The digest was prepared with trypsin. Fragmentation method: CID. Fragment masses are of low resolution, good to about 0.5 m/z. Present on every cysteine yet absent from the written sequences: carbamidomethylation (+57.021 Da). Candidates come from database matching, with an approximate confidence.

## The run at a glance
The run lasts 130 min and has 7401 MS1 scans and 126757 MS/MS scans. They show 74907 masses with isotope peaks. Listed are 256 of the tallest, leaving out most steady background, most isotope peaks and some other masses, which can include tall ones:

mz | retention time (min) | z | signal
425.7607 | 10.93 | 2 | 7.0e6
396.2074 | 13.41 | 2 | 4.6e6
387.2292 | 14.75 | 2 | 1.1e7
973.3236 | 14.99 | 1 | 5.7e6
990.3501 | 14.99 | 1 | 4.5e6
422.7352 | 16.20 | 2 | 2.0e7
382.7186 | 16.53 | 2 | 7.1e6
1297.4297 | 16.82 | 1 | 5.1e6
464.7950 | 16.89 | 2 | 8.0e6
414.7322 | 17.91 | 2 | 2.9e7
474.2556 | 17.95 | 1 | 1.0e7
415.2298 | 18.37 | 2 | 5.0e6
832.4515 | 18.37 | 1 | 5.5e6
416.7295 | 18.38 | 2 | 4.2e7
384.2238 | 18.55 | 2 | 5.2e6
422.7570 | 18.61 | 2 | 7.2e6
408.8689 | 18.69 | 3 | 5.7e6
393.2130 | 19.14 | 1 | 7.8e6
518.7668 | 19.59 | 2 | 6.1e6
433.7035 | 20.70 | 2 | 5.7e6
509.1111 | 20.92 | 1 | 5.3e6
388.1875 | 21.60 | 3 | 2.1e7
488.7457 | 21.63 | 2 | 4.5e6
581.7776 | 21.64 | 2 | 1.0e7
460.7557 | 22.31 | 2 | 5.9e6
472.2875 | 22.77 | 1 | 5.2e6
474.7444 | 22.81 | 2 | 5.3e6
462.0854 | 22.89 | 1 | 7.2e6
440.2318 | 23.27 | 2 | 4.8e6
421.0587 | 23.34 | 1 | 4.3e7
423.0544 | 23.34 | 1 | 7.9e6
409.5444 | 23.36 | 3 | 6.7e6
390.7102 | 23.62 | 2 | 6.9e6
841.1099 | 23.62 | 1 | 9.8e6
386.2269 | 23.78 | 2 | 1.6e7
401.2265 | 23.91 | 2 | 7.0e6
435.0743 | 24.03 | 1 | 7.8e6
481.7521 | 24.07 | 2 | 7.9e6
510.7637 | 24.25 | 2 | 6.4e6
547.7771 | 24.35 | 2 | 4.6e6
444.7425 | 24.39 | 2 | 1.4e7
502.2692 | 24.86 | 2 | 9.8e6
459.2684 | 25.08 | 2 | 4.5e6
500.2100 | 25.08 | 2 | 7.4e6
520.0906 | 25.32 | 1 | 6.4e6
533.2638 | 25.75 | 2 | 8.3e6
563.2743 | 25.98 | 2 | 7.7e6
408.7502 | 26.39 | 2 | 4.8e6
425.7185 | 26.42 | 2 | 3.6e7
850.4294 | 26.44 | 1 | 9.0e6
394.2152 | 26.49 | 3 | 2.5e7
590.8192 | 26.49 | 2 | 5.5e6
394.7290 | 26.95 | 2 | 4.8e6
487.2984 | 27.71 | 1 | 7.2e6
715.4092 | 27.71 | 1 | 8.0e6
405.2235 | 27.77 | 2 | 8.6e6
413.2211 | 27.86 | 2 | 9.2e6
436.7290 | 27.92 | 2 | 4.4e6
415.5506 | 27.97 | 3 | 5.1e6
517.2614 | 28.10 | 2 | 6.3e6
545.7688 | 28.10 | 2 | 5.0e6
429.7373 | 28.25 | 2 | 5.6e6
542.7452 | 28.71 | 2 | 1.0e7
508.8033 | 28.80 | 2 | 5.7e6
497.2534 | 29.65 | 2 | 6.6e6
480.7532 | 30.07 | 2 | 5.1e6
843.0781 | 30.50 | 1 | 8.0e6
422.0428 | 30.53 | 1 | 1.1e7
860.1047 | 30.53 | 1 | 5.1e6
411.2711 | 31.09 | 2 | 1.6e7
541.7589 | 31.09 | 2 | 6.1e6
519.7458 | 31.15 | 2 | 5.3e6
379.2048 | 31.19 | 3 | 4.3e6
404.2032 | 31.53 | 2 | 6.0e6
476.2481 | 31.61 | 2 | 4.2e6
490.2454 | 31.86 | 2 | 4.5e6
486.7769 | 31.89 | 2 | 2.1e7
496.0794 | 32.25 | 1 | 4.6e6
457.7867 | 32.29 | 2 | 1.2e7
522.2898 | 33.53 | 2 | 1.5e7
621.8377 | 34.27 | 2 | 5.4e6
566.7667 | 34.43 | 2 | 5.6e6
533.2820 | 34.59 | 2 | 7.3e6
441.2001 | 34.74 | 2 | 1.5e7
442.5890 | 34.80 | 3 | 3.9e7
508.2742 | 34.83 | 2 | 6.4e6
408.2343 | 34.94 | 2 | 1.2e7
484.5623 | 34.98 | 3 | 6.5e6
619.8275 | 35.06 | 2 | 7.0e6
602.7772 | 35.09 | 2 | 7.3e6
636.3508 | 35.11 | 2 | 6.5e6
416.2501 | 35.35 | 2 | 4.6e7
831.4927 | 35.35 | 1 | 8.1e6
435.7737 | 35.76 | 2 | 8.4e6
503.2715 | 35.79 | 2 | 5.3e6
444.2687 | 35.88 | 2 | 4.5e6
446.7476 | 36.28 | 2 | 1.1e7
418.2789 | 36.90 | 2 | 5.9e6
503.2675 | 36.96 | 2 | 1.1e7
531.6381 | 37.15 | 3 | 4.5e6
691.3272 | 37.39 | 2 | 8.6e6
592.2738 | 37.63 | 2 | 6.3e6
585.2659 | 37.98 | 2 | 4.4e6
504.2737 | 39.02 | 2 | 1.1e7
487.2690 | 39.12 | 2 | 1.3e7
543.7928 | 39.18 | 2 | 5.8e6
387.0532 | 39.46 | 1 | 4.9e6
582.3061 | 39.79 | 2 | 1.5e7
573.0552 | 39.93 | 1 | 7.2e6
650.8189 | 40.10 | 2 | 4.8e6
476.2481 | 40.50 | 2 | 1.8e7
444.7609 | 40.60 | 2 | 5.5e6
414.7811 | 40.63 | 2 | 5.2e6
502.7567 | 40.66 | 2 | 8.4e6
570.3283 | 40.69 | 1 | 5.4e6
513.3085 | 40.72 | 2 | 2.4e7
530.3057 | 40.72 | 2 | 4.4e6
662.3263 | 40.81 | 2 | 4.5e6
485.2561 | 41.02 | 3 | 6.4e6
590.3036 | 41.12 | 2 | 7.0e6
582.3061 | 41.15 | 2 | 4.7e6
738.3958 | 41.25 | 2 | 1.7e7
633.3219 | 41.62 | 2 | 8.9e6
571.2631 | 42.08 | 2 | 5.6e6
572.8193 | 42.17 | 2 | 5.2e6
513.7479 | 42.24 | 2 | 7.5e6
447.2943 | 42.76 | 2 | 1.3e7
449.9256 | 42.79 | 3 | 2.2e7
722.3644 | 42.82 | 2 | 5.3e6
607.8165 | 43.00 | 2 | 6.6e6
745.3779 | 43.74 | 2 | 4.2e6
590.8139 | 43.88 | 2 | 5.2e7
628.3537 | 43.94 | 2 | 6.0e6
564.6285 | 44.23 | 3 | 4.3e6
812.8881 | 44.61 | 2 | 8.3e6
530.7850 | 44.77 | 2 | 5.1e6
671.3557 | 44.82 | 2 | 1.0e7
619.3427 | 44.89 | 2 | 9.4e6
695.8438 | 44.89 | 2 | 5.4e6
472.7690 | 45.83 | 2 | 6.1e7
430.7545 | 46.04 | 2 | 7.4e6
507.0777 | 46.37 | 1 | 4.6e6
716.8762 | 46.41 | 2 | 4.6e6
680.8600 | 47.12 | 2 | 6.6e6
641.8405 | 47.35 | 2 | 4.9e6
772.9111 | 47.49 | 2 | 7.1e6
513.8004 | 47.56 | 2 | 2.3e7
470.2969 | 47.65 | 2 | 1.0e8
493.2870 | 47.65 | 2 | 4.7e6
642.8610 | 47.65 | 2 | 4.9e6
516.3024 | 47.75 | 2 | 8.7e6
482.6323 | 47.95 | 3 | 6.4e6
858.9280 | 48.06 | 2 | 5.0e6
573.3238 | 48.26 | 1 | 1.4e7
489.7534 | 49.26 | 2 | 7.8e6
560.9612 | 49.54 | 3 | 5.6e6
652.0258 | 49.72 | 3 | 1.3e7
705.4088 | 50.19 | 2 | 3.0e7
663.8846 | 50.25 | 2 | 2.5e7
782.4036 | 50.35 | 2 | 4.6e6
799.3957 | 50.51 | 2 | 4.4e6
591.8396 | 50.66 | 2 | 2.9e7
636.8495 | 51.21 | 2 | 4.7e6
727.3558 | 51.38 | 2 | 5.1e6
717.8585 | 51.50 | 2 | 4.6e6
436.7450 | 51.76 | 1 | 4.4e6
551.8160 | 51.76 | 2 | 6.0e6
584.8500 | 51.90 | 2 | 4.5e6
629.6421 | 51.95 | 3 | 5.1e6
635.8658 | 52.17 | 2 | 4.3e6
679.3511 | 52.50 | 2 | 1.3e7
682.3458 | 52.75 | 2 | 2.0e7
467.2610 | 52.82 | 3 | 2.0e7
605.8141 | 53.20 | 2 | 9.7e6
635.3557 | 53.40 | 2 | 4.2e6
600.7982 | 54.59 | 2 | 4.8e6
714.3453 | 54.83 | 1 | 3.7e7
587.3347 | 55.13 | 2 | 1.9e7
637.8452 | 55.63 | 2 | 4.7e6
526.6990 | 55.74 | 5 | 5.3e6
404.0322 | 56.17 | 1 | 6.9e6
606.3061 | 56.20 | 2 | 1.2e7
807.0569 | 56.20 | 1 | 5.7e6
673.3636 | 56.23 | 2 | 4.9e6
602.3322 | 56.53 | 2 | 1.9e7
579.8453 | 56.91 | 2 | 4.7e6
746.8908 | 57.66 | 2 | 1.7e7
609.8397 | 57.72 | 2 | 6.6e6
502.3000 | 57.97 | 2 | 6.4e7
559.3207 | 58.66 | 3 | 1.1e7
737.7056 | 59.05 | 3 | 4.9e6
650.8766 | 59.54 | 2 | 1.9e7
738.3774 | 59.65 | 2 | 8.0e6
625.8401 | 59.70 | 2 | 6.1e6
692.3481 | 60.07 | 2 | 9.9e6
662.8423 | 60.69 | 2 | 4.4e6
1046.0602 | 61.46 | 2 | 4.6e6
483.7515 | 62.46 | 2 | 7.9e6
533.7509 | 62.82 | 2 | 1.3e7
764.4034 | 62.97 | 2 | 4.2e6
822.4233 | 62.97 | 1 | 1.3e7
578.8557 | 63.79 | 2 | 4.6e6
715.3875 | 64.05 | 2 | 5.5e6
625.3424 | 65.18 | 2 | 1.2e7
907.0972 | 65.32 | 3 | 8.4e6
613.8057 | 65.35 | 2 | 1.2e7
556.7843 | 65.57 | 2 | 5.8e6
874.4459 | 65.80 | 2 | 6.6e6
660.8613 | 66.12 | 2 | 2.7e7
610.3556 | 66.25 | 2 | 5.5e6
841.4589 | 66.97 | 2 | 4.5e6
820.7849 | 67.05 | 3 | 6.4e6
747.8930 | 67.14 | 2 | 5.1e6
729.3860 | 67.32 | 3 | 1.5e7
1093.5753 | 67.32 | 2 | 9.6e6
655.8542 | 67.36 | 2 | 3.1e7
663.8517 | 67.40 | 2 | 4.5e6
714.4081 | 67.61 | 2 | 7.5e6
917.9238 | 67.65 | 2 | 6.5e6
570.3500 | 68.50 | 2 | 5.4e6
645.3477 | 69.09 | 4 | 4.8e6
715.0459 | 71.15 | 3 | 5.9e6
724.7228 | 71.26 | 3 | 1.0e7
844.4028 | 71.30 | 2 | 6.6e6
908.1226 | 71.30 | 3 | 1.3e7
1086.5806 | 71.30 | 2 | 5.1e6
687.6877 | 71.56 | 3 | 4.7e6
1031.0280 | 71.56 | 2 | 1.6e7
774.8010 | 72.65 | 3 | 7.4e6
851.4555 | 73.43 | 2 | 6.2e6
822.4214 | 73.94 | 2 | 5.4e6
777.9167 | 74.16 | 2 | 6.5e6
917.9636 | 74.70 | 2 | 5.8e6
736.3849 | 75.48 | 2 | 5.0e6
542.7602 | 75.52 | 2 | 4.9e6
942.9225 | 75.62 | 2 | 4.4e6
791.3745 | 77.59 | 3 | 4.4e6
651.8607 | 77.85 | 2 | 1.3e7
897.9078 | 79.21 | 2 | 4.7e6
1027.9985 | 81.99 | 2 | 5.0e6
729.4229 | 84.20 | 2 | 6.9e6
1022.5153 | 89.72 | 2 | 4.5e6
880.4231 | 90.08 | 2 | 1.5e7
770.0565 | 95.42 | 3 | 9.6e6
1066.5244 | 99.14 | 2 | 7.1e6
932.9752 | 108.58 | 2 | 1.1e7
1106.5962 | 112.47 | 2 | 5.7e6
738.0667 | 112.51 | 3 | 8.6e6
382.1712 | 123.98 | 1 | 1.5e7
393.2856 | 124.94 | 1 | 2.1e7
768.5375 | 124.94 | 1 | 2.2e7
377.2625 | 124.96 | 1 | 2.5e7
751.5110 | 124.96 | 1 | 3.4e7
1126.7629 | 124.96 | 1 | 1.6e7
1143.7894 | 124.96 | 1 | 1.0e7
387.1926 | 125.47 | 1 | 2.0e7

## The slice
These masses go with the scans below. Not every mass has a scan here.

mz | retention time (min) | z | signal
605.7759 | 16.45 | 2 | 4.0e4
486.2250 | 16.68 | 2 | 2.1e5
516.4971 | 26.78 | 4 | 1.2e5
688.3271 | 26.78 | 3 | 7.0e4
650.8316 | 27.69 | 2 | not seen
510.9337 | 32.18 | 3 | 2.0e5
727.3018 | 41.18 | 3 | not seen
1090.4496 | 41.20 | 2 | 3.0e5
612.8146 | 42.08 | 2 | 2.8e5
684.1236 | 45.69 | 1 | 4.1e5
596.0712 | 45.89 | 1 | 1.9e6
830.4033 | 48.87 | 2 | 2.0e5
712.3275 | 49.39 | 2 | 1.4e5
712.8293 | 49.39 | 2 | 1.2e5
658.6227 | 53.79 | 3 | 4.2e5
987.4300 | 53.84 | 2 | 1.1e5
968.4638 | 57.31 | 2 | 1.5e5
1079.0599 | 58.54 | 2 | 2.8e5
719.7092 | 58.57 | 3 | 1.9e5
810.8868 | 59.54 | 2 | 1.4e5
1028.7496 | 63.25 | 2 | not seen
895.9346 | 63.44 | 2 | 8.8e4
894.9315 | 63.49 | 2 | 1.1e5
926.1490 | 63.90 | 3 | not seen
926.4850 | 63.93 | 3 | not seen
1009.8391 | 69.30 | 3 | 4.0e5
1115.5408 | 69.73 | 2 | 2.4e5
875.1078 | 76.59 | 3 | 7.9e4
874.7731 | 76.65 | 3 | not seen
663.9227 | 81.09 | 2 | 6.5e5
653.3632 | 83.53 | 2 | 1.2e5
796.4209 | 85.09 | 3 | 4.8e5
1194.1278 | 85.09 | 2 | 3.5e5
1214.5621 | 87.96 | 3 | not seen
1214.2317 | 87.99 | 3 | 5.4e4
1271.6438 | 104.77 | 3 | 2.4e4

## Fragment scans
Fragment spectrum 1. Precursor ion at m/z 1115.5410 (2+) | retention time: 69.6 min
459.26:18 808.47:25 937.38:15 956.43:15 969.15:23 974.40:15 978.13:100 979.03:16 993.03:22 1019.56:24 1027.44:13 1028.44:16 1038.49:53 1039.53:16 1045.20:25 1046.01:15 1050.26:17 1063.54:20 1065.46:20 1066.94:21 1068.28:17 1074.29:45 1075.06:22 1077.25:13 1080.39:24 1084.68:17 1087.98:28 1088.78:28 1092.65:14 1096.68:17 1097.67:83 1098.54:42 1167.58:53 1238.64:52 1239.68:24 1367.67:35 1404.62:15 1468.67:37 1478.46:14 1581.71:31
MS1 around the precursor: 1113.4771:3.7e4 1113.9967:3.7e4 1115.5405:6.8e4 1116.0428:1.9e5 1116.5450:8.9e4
Candidate peptides: {"SSTPFELTEAETEYSVNVVK": "almost certain, 99%"}
Interpreted peaks:
459.26	y4
808.47	y7
937.38	y8
969.15	y17-H2O^2+
974.40	b9-H2O
978.13	y17^2+
1019.56	y18-H2O^2+
1028.44	y18^2+
1038.49	y9
1039.53	y9 isotope
1063.54	b10
1167.58	y10
1238.64	y11
1239.68	y11 isotope
1367.67	y12
1404.62	b13-H2O
1468.67	y13
1581.71	y14

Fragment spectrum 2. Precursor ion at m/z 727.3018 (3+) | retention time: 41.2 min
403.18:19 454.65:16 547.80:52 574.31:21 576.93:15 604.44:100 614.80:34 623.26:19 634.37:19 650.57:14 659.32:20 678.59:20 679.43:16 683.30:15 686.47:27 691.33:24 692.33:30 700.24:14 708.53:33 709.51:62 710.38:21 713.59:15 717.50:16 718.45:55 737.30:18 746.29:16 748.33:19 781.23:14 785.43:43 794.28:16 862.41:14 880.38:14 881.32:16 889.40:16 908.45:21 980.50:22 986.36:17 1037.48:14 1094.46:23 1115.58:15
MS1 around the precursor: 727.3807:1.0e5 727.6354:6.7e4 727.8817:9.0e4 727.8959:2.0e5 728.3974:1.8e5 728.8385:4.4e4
Candidate peptides: {"GGGGYGGGGGFGGGGGYGGGGGGYGGGGR": "highly likely, 90%"}
Interpreted peaks:
403.18	y5
454.65	y12^2+
623.26	y7
650.57	y17^2+
659.32	b10-H2O
737.30	y9
781.23	y20^2+
794.28	y10
880.38	b24-H2O^2+
881.32	b12
889.40	b24^2+
908.45	y12

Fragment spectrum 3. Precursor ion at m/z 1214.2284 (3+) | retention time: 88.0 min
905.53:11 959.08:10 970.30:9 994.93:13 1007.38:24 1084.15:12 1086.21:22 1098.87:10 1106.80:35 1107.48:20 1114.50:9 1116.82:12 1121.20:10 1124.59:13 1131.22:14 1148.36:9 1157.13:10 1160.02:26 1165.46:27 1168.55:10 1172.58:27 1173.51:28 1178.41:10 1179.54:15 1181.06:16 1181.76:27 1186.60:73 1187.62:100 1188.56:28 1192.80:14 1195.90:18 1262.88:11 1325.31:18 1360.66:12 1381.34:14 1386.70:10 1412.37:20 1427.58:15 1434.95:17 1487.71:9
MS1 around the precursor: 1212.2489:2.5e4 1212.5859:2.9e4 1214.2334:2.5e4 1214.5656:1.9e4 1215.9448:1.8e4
Candidate peptides: {"DVETPSYELMDM[Oxidation]PQAGASSVQSLPLSPLADACSR with an M+2 precursor": "about even, 40%", "DVETPSYELM[Oxidation]DMPQAGASSVQSLPLSPLADACSR with an M+2 precursor": "less likely, 20%"}
Interpreted peaks for the leading candidate:
1106.80	y22^2+
1165.46	b10
1168.55	y11-H2O
1186.60	y11
1386.70	y13
1427.58	b12

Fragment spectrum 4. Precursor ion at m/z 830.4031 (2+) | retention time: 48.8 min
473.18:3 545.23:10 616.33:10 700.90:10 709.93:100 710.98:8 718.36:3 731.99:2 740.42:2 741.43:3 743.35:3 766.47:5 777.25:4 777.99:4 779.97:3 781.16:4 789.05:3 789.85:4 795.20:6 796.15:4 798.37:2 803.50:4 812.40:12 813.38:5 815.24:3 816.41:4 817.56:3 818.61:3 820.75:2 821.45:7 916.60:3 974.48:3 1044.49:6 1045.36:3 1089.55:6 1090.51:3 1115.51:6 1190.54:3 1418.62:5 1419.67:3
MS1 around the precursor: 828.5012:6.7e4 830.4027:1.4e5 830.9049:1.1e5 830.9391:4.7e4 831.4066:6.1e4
Candidate peptides: {"GAIPMTN[Deamidated]GTSIAPSEGR": "almost certain, 98%"}
Interpreted peaks:
545.23	y5
616.33	y6
700.90	y14-H2O^2+
709.93	y14^2+
743.35	b8
766.47	y15^2+
798.37	y8-H2O
821.45	parent-H2O^2+
974.48	y10
1044.49	b11
1045.36	b11 isotope
1089.55	y11
1090.51	y11 isotope
1115.51	b12
1190.54	y12
1418.62	y14
1419.67	y14 isotope

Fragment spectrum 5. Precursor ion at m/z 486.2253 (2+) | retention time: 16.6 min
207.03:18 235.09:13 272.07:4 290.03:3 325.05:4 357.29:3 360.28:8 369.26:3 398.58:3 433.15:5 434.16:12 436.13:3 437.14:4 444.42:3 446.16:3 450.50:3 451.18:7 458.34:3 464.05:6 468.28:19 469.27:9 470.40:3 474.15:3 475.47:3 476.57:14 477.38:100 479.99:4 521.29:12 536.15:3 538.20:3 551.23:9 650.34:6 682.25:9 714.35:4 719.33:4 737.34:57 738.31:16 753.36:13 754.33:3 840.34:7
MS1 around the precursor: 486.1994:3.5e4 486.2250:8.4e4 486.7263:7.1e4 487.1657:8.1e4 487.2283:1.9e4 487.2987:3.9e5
Candidate peptides: {"SFSESGTTR": "almost certain, 99%"}
Interpreted peaks:
207.03	a2
235.09	b2
360.28	y3-NH3 or y7-H2O^2+
369.26	y7^2+
433.15	b4-H2O
434.16	y4
451.18	b4
477.38	parent-H2O^2+
521.29	y5
538.20	b5
650.34	y6
719.33	y7-H2O
737.34	y7
738.31	y7 isotope

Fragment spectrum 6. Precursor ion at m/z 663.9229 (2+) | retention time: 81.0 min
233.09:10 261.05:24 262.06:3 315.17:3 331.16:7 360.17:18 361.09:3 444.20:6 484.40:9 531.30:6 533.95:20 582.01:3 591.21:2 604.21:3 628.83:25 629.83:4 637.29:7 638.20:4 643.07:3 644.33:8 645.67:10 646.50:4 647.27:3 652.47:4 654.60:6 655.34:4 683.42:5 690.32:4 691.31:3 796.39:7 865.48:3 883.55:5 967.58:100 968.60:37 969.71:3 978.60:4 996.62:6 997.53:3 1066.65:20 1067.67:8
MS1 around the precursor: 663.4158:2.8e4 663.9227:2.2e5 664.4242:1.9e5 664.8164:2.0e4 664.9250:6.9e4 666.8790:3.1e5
Candidate peptides: {"IFVPLILSLPSK": "almost certain, 99%"}
Interpreted peaks:
233.09	a2
261.05	b2
331.16	y3
360.17	b3
361.09	b3 isotope
444.20	y4
484.40	y9^2+
531.30	y5
533.95	y10^2+
644.33	y6
683.42	b6
796.39	b7
865.48	b8-H2O
883.55	b8
967.58	y9
968.60	y9 isotope
978.60	b9-H2O
996.62	b9
997.53	b9 isotope
1066.65	y10
1067.67	y10 isotope

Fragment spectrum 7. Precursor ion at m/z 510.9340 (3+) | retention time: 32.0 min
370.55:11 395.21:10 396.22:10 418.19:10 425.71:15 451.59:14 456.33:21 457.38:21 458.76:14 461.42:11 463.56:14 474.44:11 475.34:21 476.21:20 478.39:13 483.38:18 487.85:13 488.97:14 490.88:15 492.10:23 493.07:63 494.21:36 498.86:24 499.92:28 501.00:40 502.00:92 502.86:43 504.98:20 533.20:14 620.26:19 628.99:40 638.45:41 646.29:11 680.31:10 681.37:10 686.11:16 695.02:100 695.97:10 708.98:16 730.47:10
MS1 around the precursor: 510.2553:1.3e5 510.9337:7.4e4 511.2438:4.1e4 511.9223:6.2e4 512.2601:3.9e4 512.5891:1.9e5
Candidate peptides: {"AALSRPDSLSDATAR": "almost certain, 99%"}
Interpreted peaks:
418.19	y4
456.33	b9^2+
499.92	b10^2+
533.20	y5
620.26	y6
638.45	y12^2+
695.02	y13^2+
730.47	y14^2+

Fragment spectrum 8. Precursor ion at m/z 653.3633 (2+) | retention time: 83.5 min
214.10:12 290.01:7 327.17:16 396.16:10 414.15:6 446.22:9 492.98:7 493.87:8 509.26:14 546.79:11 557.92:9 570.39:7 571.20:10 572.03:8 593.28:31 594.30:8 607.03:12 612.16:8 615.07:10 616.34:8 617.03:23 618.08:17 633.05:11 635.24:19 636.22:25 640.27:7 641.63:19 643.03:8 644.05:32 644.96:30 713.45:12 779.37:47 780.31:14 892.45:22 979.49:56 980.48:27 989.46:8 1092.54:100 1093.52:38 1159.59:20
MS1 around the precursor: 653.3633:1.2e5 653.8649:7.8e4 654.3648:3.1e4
Candidate peptides: {"NVLSLWFEGLK": "almost certain, 99%"}
Interpreted peaks:
214.10	b2
327.17	b3
396.16	b4-H2O
414.15	b4
446.22	y4
509.26	b5-H2O
546.79	y9^2+
593.28	y5
594.30	y5 isotope
644.05	parent-H2O^2+
713.45	b6
779.37	y6
780.31	y6 isotope
892.45	y7
979.49	y8
980.48	y8 isotope
989.46	b8
1092.54	y9
1093.52	y9 isotope
1159.59	b10

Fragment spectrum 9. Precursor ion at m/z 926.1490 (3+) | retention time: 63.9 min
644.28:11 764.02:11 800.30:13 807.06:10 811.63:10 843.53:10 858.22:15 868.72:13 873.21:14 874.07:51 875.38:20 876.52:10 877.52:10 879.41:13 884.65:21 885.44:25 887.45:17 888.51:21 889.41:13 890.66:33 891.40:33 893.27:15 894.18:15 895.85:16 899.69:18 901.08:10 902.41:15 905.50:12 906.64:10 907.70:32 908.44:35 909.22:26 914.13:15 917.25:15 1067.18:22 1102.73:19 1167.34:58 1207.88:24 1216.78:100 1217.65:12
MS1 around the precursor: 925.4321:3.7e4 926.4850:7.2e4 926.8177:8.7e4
Candidate peptides: {"QLIPHLTQGSSVVDGDELSGVAEVPTK": "highly likely, 90%"}
Interpreted peaks:
644.28	y6
800.30	y8
887.45	y9
1067.18	b21^2+
1102.73	b22^2+
1167.34	b23^2+
1216.78	b24^2+

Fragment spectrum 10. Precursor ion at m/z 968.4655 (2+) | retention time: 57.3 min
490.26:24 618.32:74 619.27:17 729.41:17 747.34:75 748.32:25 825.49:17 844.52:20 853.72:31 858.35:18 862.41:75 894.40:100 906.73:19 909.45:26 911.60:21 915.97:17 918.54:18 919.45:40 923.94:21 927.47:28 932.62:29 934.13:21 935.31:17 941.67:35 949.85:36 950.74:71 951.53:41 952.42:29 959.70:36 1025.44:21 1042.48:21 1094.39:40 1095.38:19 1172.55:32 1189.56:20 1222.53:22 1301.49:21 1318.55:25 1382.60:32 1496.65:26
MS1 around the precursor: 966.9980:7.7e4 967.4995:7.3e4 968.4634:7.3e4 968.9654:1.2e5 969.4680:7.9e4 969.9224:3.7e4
Candidate peptides: {"VLLNNCQEAFEGADSLR": "almost certain, 99%"}
Interpreted peaks:
490.26	y4
618.32	y6
619.27	y6 isotope
729.41	y7-H2O
747.34	y7
748.32	y7 isotope
825.49	b7-NH3
862.41	y15^2+
894.40	y8
959.70	parent-H2O^2+
1025.44	b9-NH3
1042.48	b9
1094.39	y10
1095.38	y10 isotope
1172.55	b10-NH3
1189.56	b10
1222.53	y11
1301.49	b11-NH3
1318.55	b11
1382.60	y12
1496.65	y13

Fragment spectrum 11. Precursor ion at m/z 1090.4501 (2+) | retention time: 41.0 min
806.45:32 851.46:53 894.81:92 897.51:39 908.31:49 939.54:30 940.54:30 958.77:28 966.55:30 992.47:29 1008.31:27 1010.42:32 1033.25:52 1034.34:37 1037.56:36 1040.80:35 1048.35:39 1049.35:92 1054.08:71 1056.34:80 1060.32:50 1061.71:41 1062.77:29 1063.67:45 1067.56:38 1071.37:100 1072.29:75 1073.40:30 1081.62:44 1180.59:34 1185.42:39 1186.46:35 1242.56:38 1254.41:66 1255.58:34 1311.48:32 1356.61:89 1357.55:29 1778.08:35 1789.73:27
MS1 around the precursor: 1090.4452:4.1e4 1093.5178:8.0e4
Candidate peptides: {"GGGGYGGGGGFGGGGGYGGGGGGYGGGGR": "highly likely, 90%"}
Interpreted peaks:
806.45	b11-H2O
851.46	y11
894.81	y24^2+
908.31	y12
1071.37	y13
1072.29	y13 isotope
1081.62	parent-H2O^2+
1185.42	y15
1186.46	y15 isotope
1242.56	y16
1356.61	y18
1357.55	y18 isotope

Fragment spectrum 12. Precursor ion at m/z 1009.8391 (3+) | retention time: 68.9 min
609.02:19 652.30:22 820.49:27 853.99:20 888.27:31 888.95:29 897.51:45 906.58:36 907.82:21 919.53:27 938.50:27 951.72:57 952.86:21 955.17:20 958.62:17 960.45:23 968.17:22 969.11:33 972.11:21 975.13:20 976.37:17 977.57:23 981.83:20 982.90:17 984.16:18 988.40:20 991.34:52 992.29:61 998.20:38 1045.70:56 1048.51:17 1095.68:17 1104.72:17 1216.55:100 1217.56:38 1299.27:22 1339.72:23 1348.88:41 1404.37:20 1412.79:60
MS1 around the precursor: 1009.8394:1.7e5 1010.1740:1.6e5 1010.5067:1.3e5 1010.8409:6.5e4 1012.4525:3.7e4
Candidate peptides: {"LHTPAFATVSPEEISGSSPAEVQNFVQGK": "highly likely, 90%"}
Interpreted peaks:
609.02	y11^2+
652.30	y12^2+
820.49	y7
853.99	b17-H2O^2+
888.95	y17^2+
897.51	b18-H2O^2+
906.58	b18^2+
919.53	y8
938.50	b9
955.17	b19^2+
1045.70	y20^2+
1048.51	y9
1104.72	b22^2+
1216.55	y11
1217.56	y11 isotope
1299.27	b25^2+
1339.72	b26-H2O^2+
1348.88	b26^2+
1412.79	b27^2+

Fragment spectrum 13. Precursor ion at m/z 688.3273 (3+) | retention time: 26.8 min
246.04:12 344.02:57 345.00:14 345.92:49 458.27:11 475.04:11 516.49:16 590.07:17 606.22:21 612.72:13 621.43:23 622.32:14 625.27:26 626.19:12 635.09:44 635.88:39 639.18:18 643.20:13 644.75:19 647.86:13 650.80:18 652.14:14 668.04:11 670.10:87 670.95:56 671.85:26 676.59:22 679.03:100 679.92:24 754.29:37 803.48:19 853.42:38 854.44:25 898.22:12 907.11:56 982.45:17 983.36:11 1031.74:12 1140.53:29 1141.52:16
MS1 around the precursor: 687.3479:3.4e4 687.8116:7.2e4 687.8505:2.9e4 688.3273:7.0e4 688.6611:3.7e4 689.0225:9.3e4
Candidate peptides: {"IHSQIHEASQEDDDTPLK": "highly likely, 90%"}
Interpreted peaks:
458.27	y4
650.80	y17^3+
803.48	y7 or b14^2+
907.11	y16^2+

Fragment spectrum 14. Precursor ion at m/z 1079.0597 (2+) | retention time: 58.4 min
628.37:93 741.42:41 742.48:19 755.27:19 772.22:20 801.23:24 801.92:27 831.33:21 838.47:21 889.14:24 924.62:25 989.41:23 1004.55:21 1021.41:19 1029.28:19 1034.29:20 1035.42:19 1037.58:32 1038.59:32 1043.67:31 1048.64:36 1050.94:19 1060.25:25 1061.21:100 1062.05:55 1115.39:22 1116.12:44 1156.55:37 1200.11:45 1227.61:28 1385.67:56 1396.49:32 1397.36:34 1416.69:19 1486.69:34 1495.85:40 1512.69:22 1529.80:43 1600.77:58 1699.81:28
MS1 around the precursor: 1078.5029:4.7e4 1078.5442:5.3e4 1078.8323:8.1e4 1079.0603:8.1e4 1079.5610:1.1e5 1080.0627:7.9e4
Candidate peptides: {"ASSLVVNTGTANDADLGPVISR": "highly likely, 90%"}
Interpreted peaks:
628.37	y6
741.42	y7
742.48	y7 isotope
755.27	b8-NH3
838.47	y8-H2O
1043.67	y21^2+
1115.39	b12
1156.55	y11
1227.61	y12
1385.67	y14
1416.69	b15
1486.69	y15
1512.69	b16-NH3
1529.80	b16
1600.77	y16
1699.81	y17

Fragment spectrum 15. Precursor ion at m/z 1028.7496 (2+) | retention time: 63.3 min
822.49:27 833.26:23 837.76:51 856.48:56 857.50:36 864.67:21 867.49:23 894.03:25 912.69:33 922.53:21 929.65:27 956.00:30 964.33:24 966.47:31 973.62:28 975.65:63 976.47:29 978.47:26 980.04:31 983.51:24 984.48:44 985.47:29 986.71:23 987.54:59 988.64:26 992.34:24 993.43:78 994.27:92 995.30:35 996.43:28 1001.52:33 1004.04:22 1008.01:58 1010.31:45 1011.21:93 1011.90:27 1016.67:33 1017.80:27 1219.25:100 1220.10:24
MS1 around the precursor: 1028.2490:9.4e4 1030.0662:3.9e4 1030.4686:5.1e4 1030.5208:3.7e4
Candidate peptides: none found

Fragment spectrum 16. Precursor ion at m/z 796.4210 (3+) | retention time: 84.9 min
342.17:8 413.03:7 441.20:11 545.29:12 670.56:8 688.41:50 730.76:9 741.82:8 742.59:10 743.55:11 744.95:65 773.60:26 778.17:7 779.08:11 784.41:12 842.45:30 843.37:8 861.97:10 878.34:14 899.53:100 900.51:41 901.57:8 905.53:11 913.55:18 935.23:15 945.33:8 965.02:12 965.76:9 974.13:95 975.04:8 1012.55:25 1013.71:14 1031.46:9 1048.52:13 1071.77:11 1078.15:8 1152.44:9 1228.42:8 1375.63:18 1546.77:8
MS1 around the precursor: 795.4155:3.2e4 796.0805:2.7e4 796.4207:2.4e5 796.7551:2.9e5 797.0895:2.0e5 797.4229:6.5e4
Candidate peptides: {"EIVVPQFEDGNFIGPTVLADVK": "highly likely, 90%"}
Interpreted peaks:
342.17	b3
441.20	b4
545.29	y5
688.41	b12^2+
744.95	b13^2+
773.60	b14^2+
779.08	y15-H2O^2+
842.45	y8
843.37	y8 isotope
899.53	y9
900.51	y9 isotope
965.02	y18-H2O^2+
974.13	y18^2+
1012.55	y10
1013.71	y10 isotope
1071.77	b20^2+
1228.42	b11
1375.63	b12

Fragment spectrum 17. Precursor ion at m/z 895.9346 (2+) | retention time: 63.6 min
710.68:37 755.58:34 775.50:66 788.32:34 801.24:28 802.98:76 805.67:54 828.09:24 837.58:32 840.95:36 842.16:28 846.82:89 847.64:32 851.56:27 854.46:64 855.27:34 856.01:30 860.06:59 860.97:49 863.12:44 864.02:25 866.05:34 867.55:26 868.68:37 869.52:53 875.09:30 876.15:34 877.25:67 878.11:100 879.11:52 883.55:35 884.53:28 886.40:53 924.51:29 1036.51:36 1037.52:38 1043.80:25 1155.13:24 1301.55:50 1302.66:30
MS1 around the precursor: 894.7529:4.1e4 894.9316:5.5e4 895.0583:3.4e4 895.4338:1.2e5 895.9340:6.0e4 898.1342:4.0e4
Candidate peptides: {"GQFGVTYLCTEISTGR with an M+2 precursor": "less likely, 35%", "SFVRYDGVNCVYRR": "less likely, 5%"}
Interpreted peaks for the leading candidate:
1036.51	y9

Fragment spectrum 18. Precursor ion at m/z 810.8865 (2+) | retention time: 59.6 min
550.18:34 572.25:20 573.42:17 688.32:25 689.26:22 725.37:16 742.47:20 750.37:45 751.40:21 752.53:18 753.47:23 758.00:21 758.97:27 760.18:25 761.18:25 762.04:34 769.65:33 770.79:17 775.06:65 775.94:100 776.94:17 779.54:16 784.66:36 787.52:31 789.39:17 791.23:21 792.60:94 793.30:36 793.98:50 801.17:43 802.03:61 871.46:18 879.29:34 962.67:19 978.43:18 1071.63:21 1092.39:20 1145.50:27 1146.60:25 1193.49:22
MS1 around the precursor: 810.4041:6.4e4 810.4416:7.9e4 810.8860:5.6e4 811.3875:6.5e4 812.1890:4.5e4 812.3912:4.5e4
Candidate peptides: {"GWALTNVESIDQCK": "almost certain, 99%"}
Interpreted peaks:
550.18	y4
725.37	b7-NH3
742.47	b7
750.37	y6
751.40	y6 isotope
802.03	parent-H2O^2+
871.46	b8
879.29	y7
978.43	y8
1071.63	b10
1092.39	y9
1193.49	y10

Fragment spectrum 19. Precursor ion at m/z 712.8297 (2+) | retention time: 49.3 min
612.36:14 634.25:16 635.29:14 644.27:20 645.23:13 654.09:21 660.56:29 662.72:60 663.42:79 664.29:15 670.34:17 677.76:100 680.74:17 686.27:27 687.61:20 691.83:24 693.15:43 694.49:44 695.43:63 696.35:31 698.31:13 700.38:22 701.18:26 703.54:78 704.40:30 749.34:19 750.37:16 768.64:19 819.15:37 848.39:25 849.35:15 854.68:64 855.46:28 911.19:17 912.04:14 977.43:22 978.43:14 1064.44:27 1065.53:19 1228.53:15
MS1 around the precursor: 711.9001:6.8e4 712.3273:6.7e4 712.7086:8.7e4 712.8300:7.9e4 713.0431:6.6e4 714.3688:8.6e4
Candidate peptides: {"VPYSEVDWDSAR with an M+1 precursor": "almost certain, 99%"}
Interpreted peaks:
634.25	y5
662.72	y11^2+
703.54	parent-H2O^2+
749.34	y6
848.39	y7
849.35	y7 isotope
977.43	y8
978.43	y8 isotope
1064.44	y9
1065.53	y9 isotope

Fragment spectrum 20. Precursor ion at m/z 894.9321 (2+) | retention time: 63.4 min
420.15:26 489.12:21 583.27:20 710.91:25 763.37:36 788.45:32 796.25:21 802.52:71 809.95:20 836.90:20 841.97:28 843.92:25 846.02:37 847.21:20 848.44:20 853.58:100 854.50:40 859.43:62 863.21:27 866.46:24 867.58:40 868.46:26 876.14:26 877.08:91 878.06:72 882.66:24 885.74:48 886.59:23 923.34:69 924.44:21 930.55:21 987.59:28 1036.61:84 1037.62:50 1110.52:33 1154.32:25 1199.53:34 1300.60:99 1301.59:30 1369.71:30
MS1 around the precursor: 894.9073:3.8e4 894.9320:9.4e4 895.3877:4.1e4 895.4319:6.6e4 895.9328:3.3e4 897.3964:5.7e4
Candidate peptides: {"GQFGVTYLCTEISTGR": "highly likely, 90%"}
Interpreted peaks:
420.15	y4
489.12	b5
763.37	y7
802.52	y14^2+
866.46	b8
885.74	parent-H2O^2+
923.34	y8
924.44	y8 isotope
1036.61	y9
1037.62	y9 isotope
1110.52	b10-NH3
1199.53	y10
1300.60	y11
1301.59	y11 isotope
1369.71	b12

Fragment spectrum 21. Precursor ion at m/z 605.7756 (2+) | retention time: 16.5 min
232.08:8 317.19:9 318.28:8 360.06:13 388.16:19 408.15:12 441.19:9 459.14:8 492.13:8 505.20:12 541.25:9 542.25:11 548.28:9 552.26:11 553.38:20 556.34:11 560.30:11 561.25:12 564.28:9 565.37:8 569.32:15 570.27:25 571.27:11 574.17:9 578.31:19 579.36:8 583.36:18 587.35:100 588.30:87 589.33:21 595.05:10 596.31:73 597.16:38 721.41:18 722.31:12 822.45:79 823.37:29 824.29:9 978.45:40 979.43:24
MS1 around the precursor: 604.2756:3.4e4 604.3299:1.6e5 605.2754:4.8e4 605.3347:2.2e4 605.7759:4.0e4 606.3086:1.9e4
Candidate peptides: {"ACGVTSEGETAK with an M+1 precursor": "almost certain, 99%"}
Interpreted peaks:
232.08	b2
360.06	a4
388.16	b4
505.20	y5
548.28	a6
596.31	parent-H2O^2+
721.41	y7
822.45	y8
823.37	y8 isotope
978.45	y10
979.43	y10 isotope

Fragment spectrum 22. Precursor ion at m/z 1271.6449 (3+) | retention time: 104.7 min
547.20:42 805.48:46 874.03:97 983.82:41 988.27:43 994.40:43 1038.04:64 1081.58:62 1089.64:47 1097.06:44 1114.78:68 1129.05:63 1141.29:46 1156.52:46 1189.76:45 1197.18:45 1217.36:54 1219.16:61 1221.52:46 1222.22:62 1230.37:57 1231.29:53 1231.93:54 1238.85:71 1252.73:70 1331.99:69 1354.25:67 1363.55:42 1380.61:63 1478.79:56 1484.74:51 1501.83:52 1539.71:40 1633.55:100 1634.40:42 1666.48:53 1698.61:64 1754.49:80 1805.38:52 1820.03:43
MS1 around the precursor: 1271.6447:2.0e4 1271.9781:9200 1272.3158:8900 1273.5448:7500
Candidate peptides: no reliable match

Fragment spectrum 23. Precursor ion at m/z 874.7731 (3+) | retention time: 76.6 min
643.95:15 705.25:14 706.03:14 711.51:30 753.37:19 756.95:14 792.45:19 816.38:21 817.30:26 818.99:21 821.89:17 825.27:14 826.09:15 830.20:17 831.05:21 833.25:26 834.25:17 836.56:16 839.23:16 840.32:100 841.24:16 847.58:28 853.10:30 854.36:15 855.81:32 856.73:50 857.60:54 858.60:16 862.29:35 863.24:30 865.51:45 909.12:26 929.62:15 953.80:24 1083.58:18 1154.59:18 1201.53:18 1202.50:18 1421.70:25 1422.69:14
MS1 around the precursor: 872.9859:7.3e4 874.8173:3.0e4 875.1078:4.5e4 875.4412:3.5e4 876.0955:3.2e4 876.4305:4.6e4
Candidate peptides: {"FDKEGQPSQLAPVDFFVSTVDPAK": "highly likely, 90%"}
Interpreted peaks:
705.25	b6
711.51	y13^2+
756.95	b14^2+
816.38	y8
953.80	b17^2+
1154.59	b21^2+
1201.53	b11
1421.70	y13
1422.69	y13 isotope

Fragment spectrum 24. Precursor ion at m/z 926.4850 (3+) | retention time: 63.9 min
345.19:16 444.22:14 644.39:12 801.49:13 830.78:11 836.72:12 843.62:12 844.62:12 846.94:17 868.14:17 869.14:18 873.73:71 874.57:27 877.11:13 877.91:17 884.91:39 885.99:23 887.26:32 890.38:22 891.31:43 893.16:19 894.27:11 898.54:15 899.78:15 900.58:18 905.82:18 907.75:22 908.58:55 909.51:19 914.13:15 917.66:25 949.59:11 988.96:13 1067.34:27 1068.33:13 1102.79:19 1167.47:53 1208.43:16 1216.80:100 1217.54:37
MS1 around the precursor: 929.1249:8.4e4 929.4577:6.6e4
Candidate peptides: {"QLIPHLTQGSSVVDGDELSGVAEVPTK with an M+1 precursor": "about even, 60%"}
Interpreted peaks:
345.19	y3
444.22	y4
644.39	y6
887.26	y9
988.96	b19^2+
1067.34	b21^2+
1102.79	b22^2+
1167.47	b23^2+
1216.80	b24^2+

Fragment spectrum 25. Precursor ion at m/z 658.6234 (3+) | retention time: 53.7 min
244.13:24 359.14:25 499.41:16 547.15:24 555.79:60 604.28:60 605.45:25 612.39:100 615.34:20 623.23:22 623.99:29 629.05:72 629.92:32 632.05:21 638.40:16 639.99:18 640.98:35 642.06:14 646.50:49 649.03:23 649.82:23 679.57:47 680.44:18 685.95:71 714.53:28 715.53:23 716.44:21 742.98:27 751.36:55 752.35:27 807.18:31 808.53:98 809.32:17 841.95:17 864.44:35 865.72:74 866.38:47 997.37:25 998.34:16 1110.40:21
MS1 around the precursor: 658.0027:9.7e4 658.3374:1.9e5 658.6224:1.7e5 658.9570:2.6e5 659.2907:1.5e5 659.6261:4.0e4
Candidate peptides: {"HADDEGEGGEIIFGGMDPK": "highly likely, 90%"}
Interpreted peaks:
244.13	y2
359.14	y3
499.41	b10^2+
555.79	b11^2+
604.28	y6
605.45	y6 isotope
612.39	b12^2+
685.95	b13^2+
714.53	b14^2+
742.98	b15^2+
751.36	y7
752.35	y7 isotope
808.53	b16^2+
864.44	y8
865.72	b17^2+
997.37	b10
998.34	b10 isotope
1110.40	b11

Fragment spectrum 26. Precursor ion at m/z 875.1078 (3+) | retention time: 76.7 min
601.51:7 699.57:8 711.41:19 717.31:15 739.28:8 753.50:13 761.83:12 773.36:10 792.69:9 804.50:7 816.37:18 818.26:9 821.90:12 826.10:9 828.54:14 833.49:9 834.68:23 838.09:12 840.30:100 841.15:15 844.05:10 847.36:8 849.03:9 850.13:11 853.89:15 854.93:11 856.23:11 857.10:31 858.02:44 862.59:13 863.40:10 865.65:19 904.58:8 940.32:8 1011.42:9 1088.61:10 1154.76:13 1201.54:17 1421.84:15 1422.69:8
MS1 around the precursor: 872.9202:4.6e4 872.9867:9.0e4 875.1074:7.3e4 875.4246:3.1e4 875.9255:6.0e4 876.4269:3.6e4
Candidate peptides: {"FDKEGQPSQLAPVDFFVSTVDPAK with an M+1 precursor": "about even, 60%"}
Interpreted peaks:
601.51	b11^2+
699.57	b13^2+
711.41	y13^2+
717.31	y7
816.37	y8
1154.76	b21^2+
1201.54	b11
1421.84	y13
1422.69	y13 isotope

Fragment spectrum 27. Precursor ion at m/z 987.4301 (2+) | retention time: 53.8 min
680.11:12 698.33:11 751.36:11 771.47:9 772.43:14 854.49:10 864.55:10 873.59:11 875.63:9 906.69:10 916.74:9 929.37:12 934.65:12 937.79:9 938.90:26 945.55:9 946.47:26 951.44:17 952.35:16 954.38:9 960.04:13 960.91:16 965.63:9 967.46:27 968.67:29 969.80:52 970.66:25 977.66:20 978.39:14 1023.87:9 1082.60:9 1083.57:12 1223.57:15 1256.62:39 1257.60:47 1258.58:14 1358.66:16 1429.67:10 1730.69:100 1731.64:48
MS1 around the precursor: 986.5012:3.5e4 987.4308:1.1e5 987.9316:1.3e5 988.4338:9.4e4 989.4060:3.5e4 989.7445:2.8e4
Candidate peptides: {"HADDEGEGGEIIFGGMDPK": "about even, 60%"}
Interpreted peaks:
751.36	y7
864.55	y8
977.66	y9
978.39	parent-H2O^2+
1223.57	b12
1730.69	b17
1731.64	b17 isotope

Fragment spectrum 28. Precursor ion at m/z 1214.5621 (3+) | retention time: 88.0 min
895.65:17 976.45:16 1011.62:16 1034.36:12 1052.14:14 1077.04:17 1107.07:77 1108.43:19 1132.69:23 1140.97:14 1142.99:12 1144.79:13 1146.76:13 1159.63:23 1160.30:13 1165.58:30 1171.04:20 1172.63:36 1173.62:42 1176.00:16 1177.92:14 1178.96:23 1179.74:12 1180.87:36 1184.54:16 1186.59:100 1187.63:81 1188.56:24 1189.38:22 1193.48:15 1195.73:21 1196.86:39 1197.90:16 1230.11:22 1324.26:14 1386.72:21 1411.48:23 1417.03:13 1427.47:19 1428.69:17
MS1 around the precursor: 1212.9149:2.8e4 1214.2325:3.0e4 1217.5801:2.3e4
Candidate peptides: {"DVETPSYELMDM[Oxidation]PQAGASSVQSLPLSPLADACSR with an M+3 precursor": "about even, 40%", "DVETPSYELM[Oxidation]DMPQAGASSVQSLPLSPLADACSR with an M+3 precursor": "less likely, 15%"}
Interpreted peaks for the leading candidate:
976.45	y9
1034.36	b9
1165.58	b10
1186.59	y11
1187.63	y11 isotope
1386.72	y13
1427.47	b12

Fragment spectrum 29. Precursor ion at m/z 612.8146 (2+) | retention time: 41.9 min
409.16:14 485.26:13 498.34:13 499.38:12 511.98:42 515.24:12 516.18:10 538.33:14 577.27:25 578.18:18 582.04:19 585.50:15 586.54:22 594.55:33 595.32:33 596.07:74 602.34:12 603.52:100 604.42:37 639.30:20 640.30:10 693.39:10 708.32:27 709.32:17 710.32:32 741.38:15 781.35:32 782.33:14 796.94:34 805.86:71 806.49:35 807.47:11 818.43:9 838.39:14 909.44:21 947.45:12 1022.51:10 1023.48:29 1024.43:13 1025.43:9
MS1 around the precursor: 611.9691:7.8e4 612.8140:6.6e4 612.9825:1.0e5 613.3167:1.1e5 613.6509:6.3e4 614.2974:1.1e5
Candidate peptides: {"TTLQAATESFR": "almost certain, 99%"}
Interpreted peaks:
409.16	y3
498.34	b5-NH3
511.98	y9^2+
515.24	b5
538.33	y4
603.52	parent-H2O^2+
639.30	y5
640.30	y5 isotope
710.32	y6
781.35	y7
782.33	y7 isotope
909.44	y8
1022.51	y9

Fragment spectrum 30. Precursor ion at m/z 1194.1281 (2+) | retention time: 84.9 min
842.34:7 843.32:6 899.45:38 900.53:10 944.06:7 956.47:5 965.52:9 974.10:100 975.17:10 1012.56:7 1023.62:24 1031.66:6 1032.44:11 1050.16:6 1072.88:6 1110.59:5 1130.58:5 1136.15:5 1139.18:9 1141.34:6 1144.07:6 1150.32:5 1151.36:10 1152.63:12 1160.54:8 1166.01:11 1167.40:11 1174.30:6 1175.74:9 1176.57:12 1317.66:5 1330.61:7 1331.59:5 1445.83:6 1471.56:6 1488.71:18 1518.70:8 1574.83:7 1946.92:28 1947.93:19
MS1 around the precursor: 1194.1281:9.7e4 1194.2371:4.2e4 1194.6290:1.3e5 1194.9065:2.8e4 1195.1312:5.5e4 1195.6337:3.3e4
The same neutral mass as scan 16, at another charge and at about the same time. Shared peaks include that scan's y8, y9, y10 and y18^2+.
Candidate peptides: {"EIVVPQFEDGNFIGPTVLADVK": "highly likely, 90%"}
Interpreted peaks:
842.34	y8
899.45	y9
900.53	y9 isotope
974.10	y18^2+
1012.56	y10
1023.62	y19^2+
1330.61	y13
1331.59	y13 isotope
1445.83	y14
1471.56	b13-NH3
1488.71	b13
1574.83	y15
1946.92	y18
1947.93	y18 isotope

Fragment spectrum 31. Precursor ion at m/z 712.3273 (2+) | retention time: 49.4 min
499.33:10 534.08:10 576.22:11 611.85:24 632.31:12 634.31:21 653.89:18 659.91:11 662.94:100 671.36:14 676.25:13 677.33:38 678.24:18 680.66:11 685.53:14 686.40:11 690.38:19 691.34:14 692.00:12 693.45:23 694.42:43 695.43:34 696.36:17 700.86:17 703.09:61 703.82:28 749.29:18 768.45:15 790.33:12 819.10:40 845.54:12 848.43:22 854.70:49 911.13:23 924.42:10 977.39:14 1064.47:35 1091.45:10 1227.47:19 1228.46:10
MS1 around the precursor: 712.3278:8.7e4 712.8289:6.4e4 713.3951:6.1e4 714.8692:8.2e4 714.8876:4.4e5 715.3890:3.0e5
Candidate peptides: {"VPYSEVDWDSAR": "almost certain, 99%"}
Interpreted peaks:
576.22	b5
634.31	y5
662.94	y11^2+
703.09	parent-H2O^2+
749.29	y6
790.33	b7
848.43	y7
977.39	y8
1064.47	y9
1091.45	b9
1227.47	y10
1228.46	y10 isotope

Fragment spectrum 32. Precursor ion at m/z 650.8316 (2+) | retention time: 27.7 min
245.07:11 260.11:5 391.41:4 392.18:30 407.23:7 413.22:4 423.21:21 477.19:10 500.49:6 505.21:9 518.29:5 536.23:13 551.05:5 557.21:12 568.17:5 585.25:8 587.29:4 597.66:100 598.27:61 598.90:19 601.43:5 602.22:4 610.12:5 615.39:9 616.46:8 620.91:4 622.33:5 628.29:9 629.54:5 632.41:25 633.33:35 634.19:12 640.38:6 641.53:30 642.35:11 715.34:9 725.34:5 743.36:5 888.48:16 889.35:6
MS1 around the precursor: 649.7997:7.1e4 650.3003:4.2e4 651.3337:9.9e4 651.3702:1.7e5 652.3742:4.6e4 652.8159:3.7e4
Candidate peptides: {"EEAAALSAGPGAGAK with an M+1 precursor": "more likely than not, 75%"}
Interpreted peaks:
557.21	y7
585.25	b6
628.29	y8
641.53	parent-H2O^2+
715.34	y9
725.34	b8-H2O
743.36	b8

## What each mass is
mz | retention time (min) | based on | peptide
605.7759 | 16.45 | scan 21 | ACGVTSEGETAK with an M+1 precursor
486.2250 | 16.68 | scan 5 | SFSESGTTR
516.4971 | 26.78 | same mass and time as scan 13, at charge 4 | IHSQIHEASQEDDDTPLK
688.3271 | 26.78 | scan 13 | IHSQIHEASQEDDDTPLK
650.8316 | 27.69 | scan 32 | EEAAALSAGPGAGAK with an M+1 precursor (uncertain)
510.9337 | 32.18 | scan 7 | AALSRPDSLSDATAR
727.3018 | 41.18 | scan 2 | GGGGYGGGGGFGGGGGYGGGGGGYGGGGR
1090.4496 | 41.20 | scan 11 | GGGGYGGGGGFGGGGGYGGGGGGYGGGGR
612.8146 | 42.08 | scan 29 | TTLQAATESFR
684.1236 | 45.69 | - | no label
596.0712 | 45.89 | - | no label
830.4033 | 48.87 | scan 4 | GAIPMTN[Deamidated]GTSIAPSEGR
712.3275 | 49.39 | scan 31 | VPYSEVDWDSAR
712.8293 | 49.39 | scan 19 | VPYSEVDWDSAR with an M+1 precursor
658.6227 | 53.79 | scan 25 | HADDEGEGGEIIFGGMDPK
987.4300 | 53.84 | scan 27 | HADDEGEGGEIIFGGMDPK (uncertain)
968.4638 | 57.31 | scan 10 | VLLNNCQEAFEGADSLR
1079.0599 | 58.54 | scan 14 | ASSLVVNTGTANDADLGPVISR
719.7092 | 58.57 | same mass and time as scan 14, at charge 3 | ASSLVVNTGTANDADLGPVISR
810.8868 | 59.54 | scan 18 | GWALTNVESIDQCK
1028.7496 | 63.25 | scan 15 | no label
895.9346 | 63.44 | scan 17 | GQFGVTYLCTEISTGR with an M+2 precursor (only a guess)
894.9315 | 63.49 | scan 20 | GQFGVTYLCTEISTGR
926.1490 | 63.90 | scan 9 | QLIPHLTQGSSVVDGDELSGVAEVPTK
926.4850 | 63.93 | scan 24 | QLIPHLTQGSSVVDGDELSGVAEVPTK with an M+1 precursor (uncertain)
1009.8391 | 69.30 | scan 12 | LHTPAFATVSPEEISGSSPAEVQNFVQGK
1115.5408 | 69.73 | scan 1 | SSTPFELTEAETEYSVNVVK
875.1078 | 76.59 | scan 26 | FDKEGQPSQLAPVDFFVSTVDPAK with an M+1 precursor (uncertain)
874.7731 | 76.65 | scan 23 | FDKEGQPSQLAPVDFFVSTVDPAK
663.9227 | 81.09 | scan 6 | IFVPLILSLPSK
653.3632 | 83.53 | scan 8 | NVLSLWFEGLK
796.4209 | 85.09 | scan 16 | EIVVPQFEDGNFIGPTVLADVK
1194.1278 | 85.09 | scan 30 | EIVVPQFEDGNFIGPTVLADVK
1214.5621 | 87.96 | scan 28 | DVETPSYELMDM[Oxidation]PQAGASSVQSLPLSPLADACSR with an M+3 precursor (only a guess)
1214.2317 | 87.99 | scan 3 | DVETPSYELMDM[Oxidation]PQAGASSVQSLPLSPLADACSR with an M+2 precursor (only a guess)
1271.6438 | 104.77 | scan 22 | no label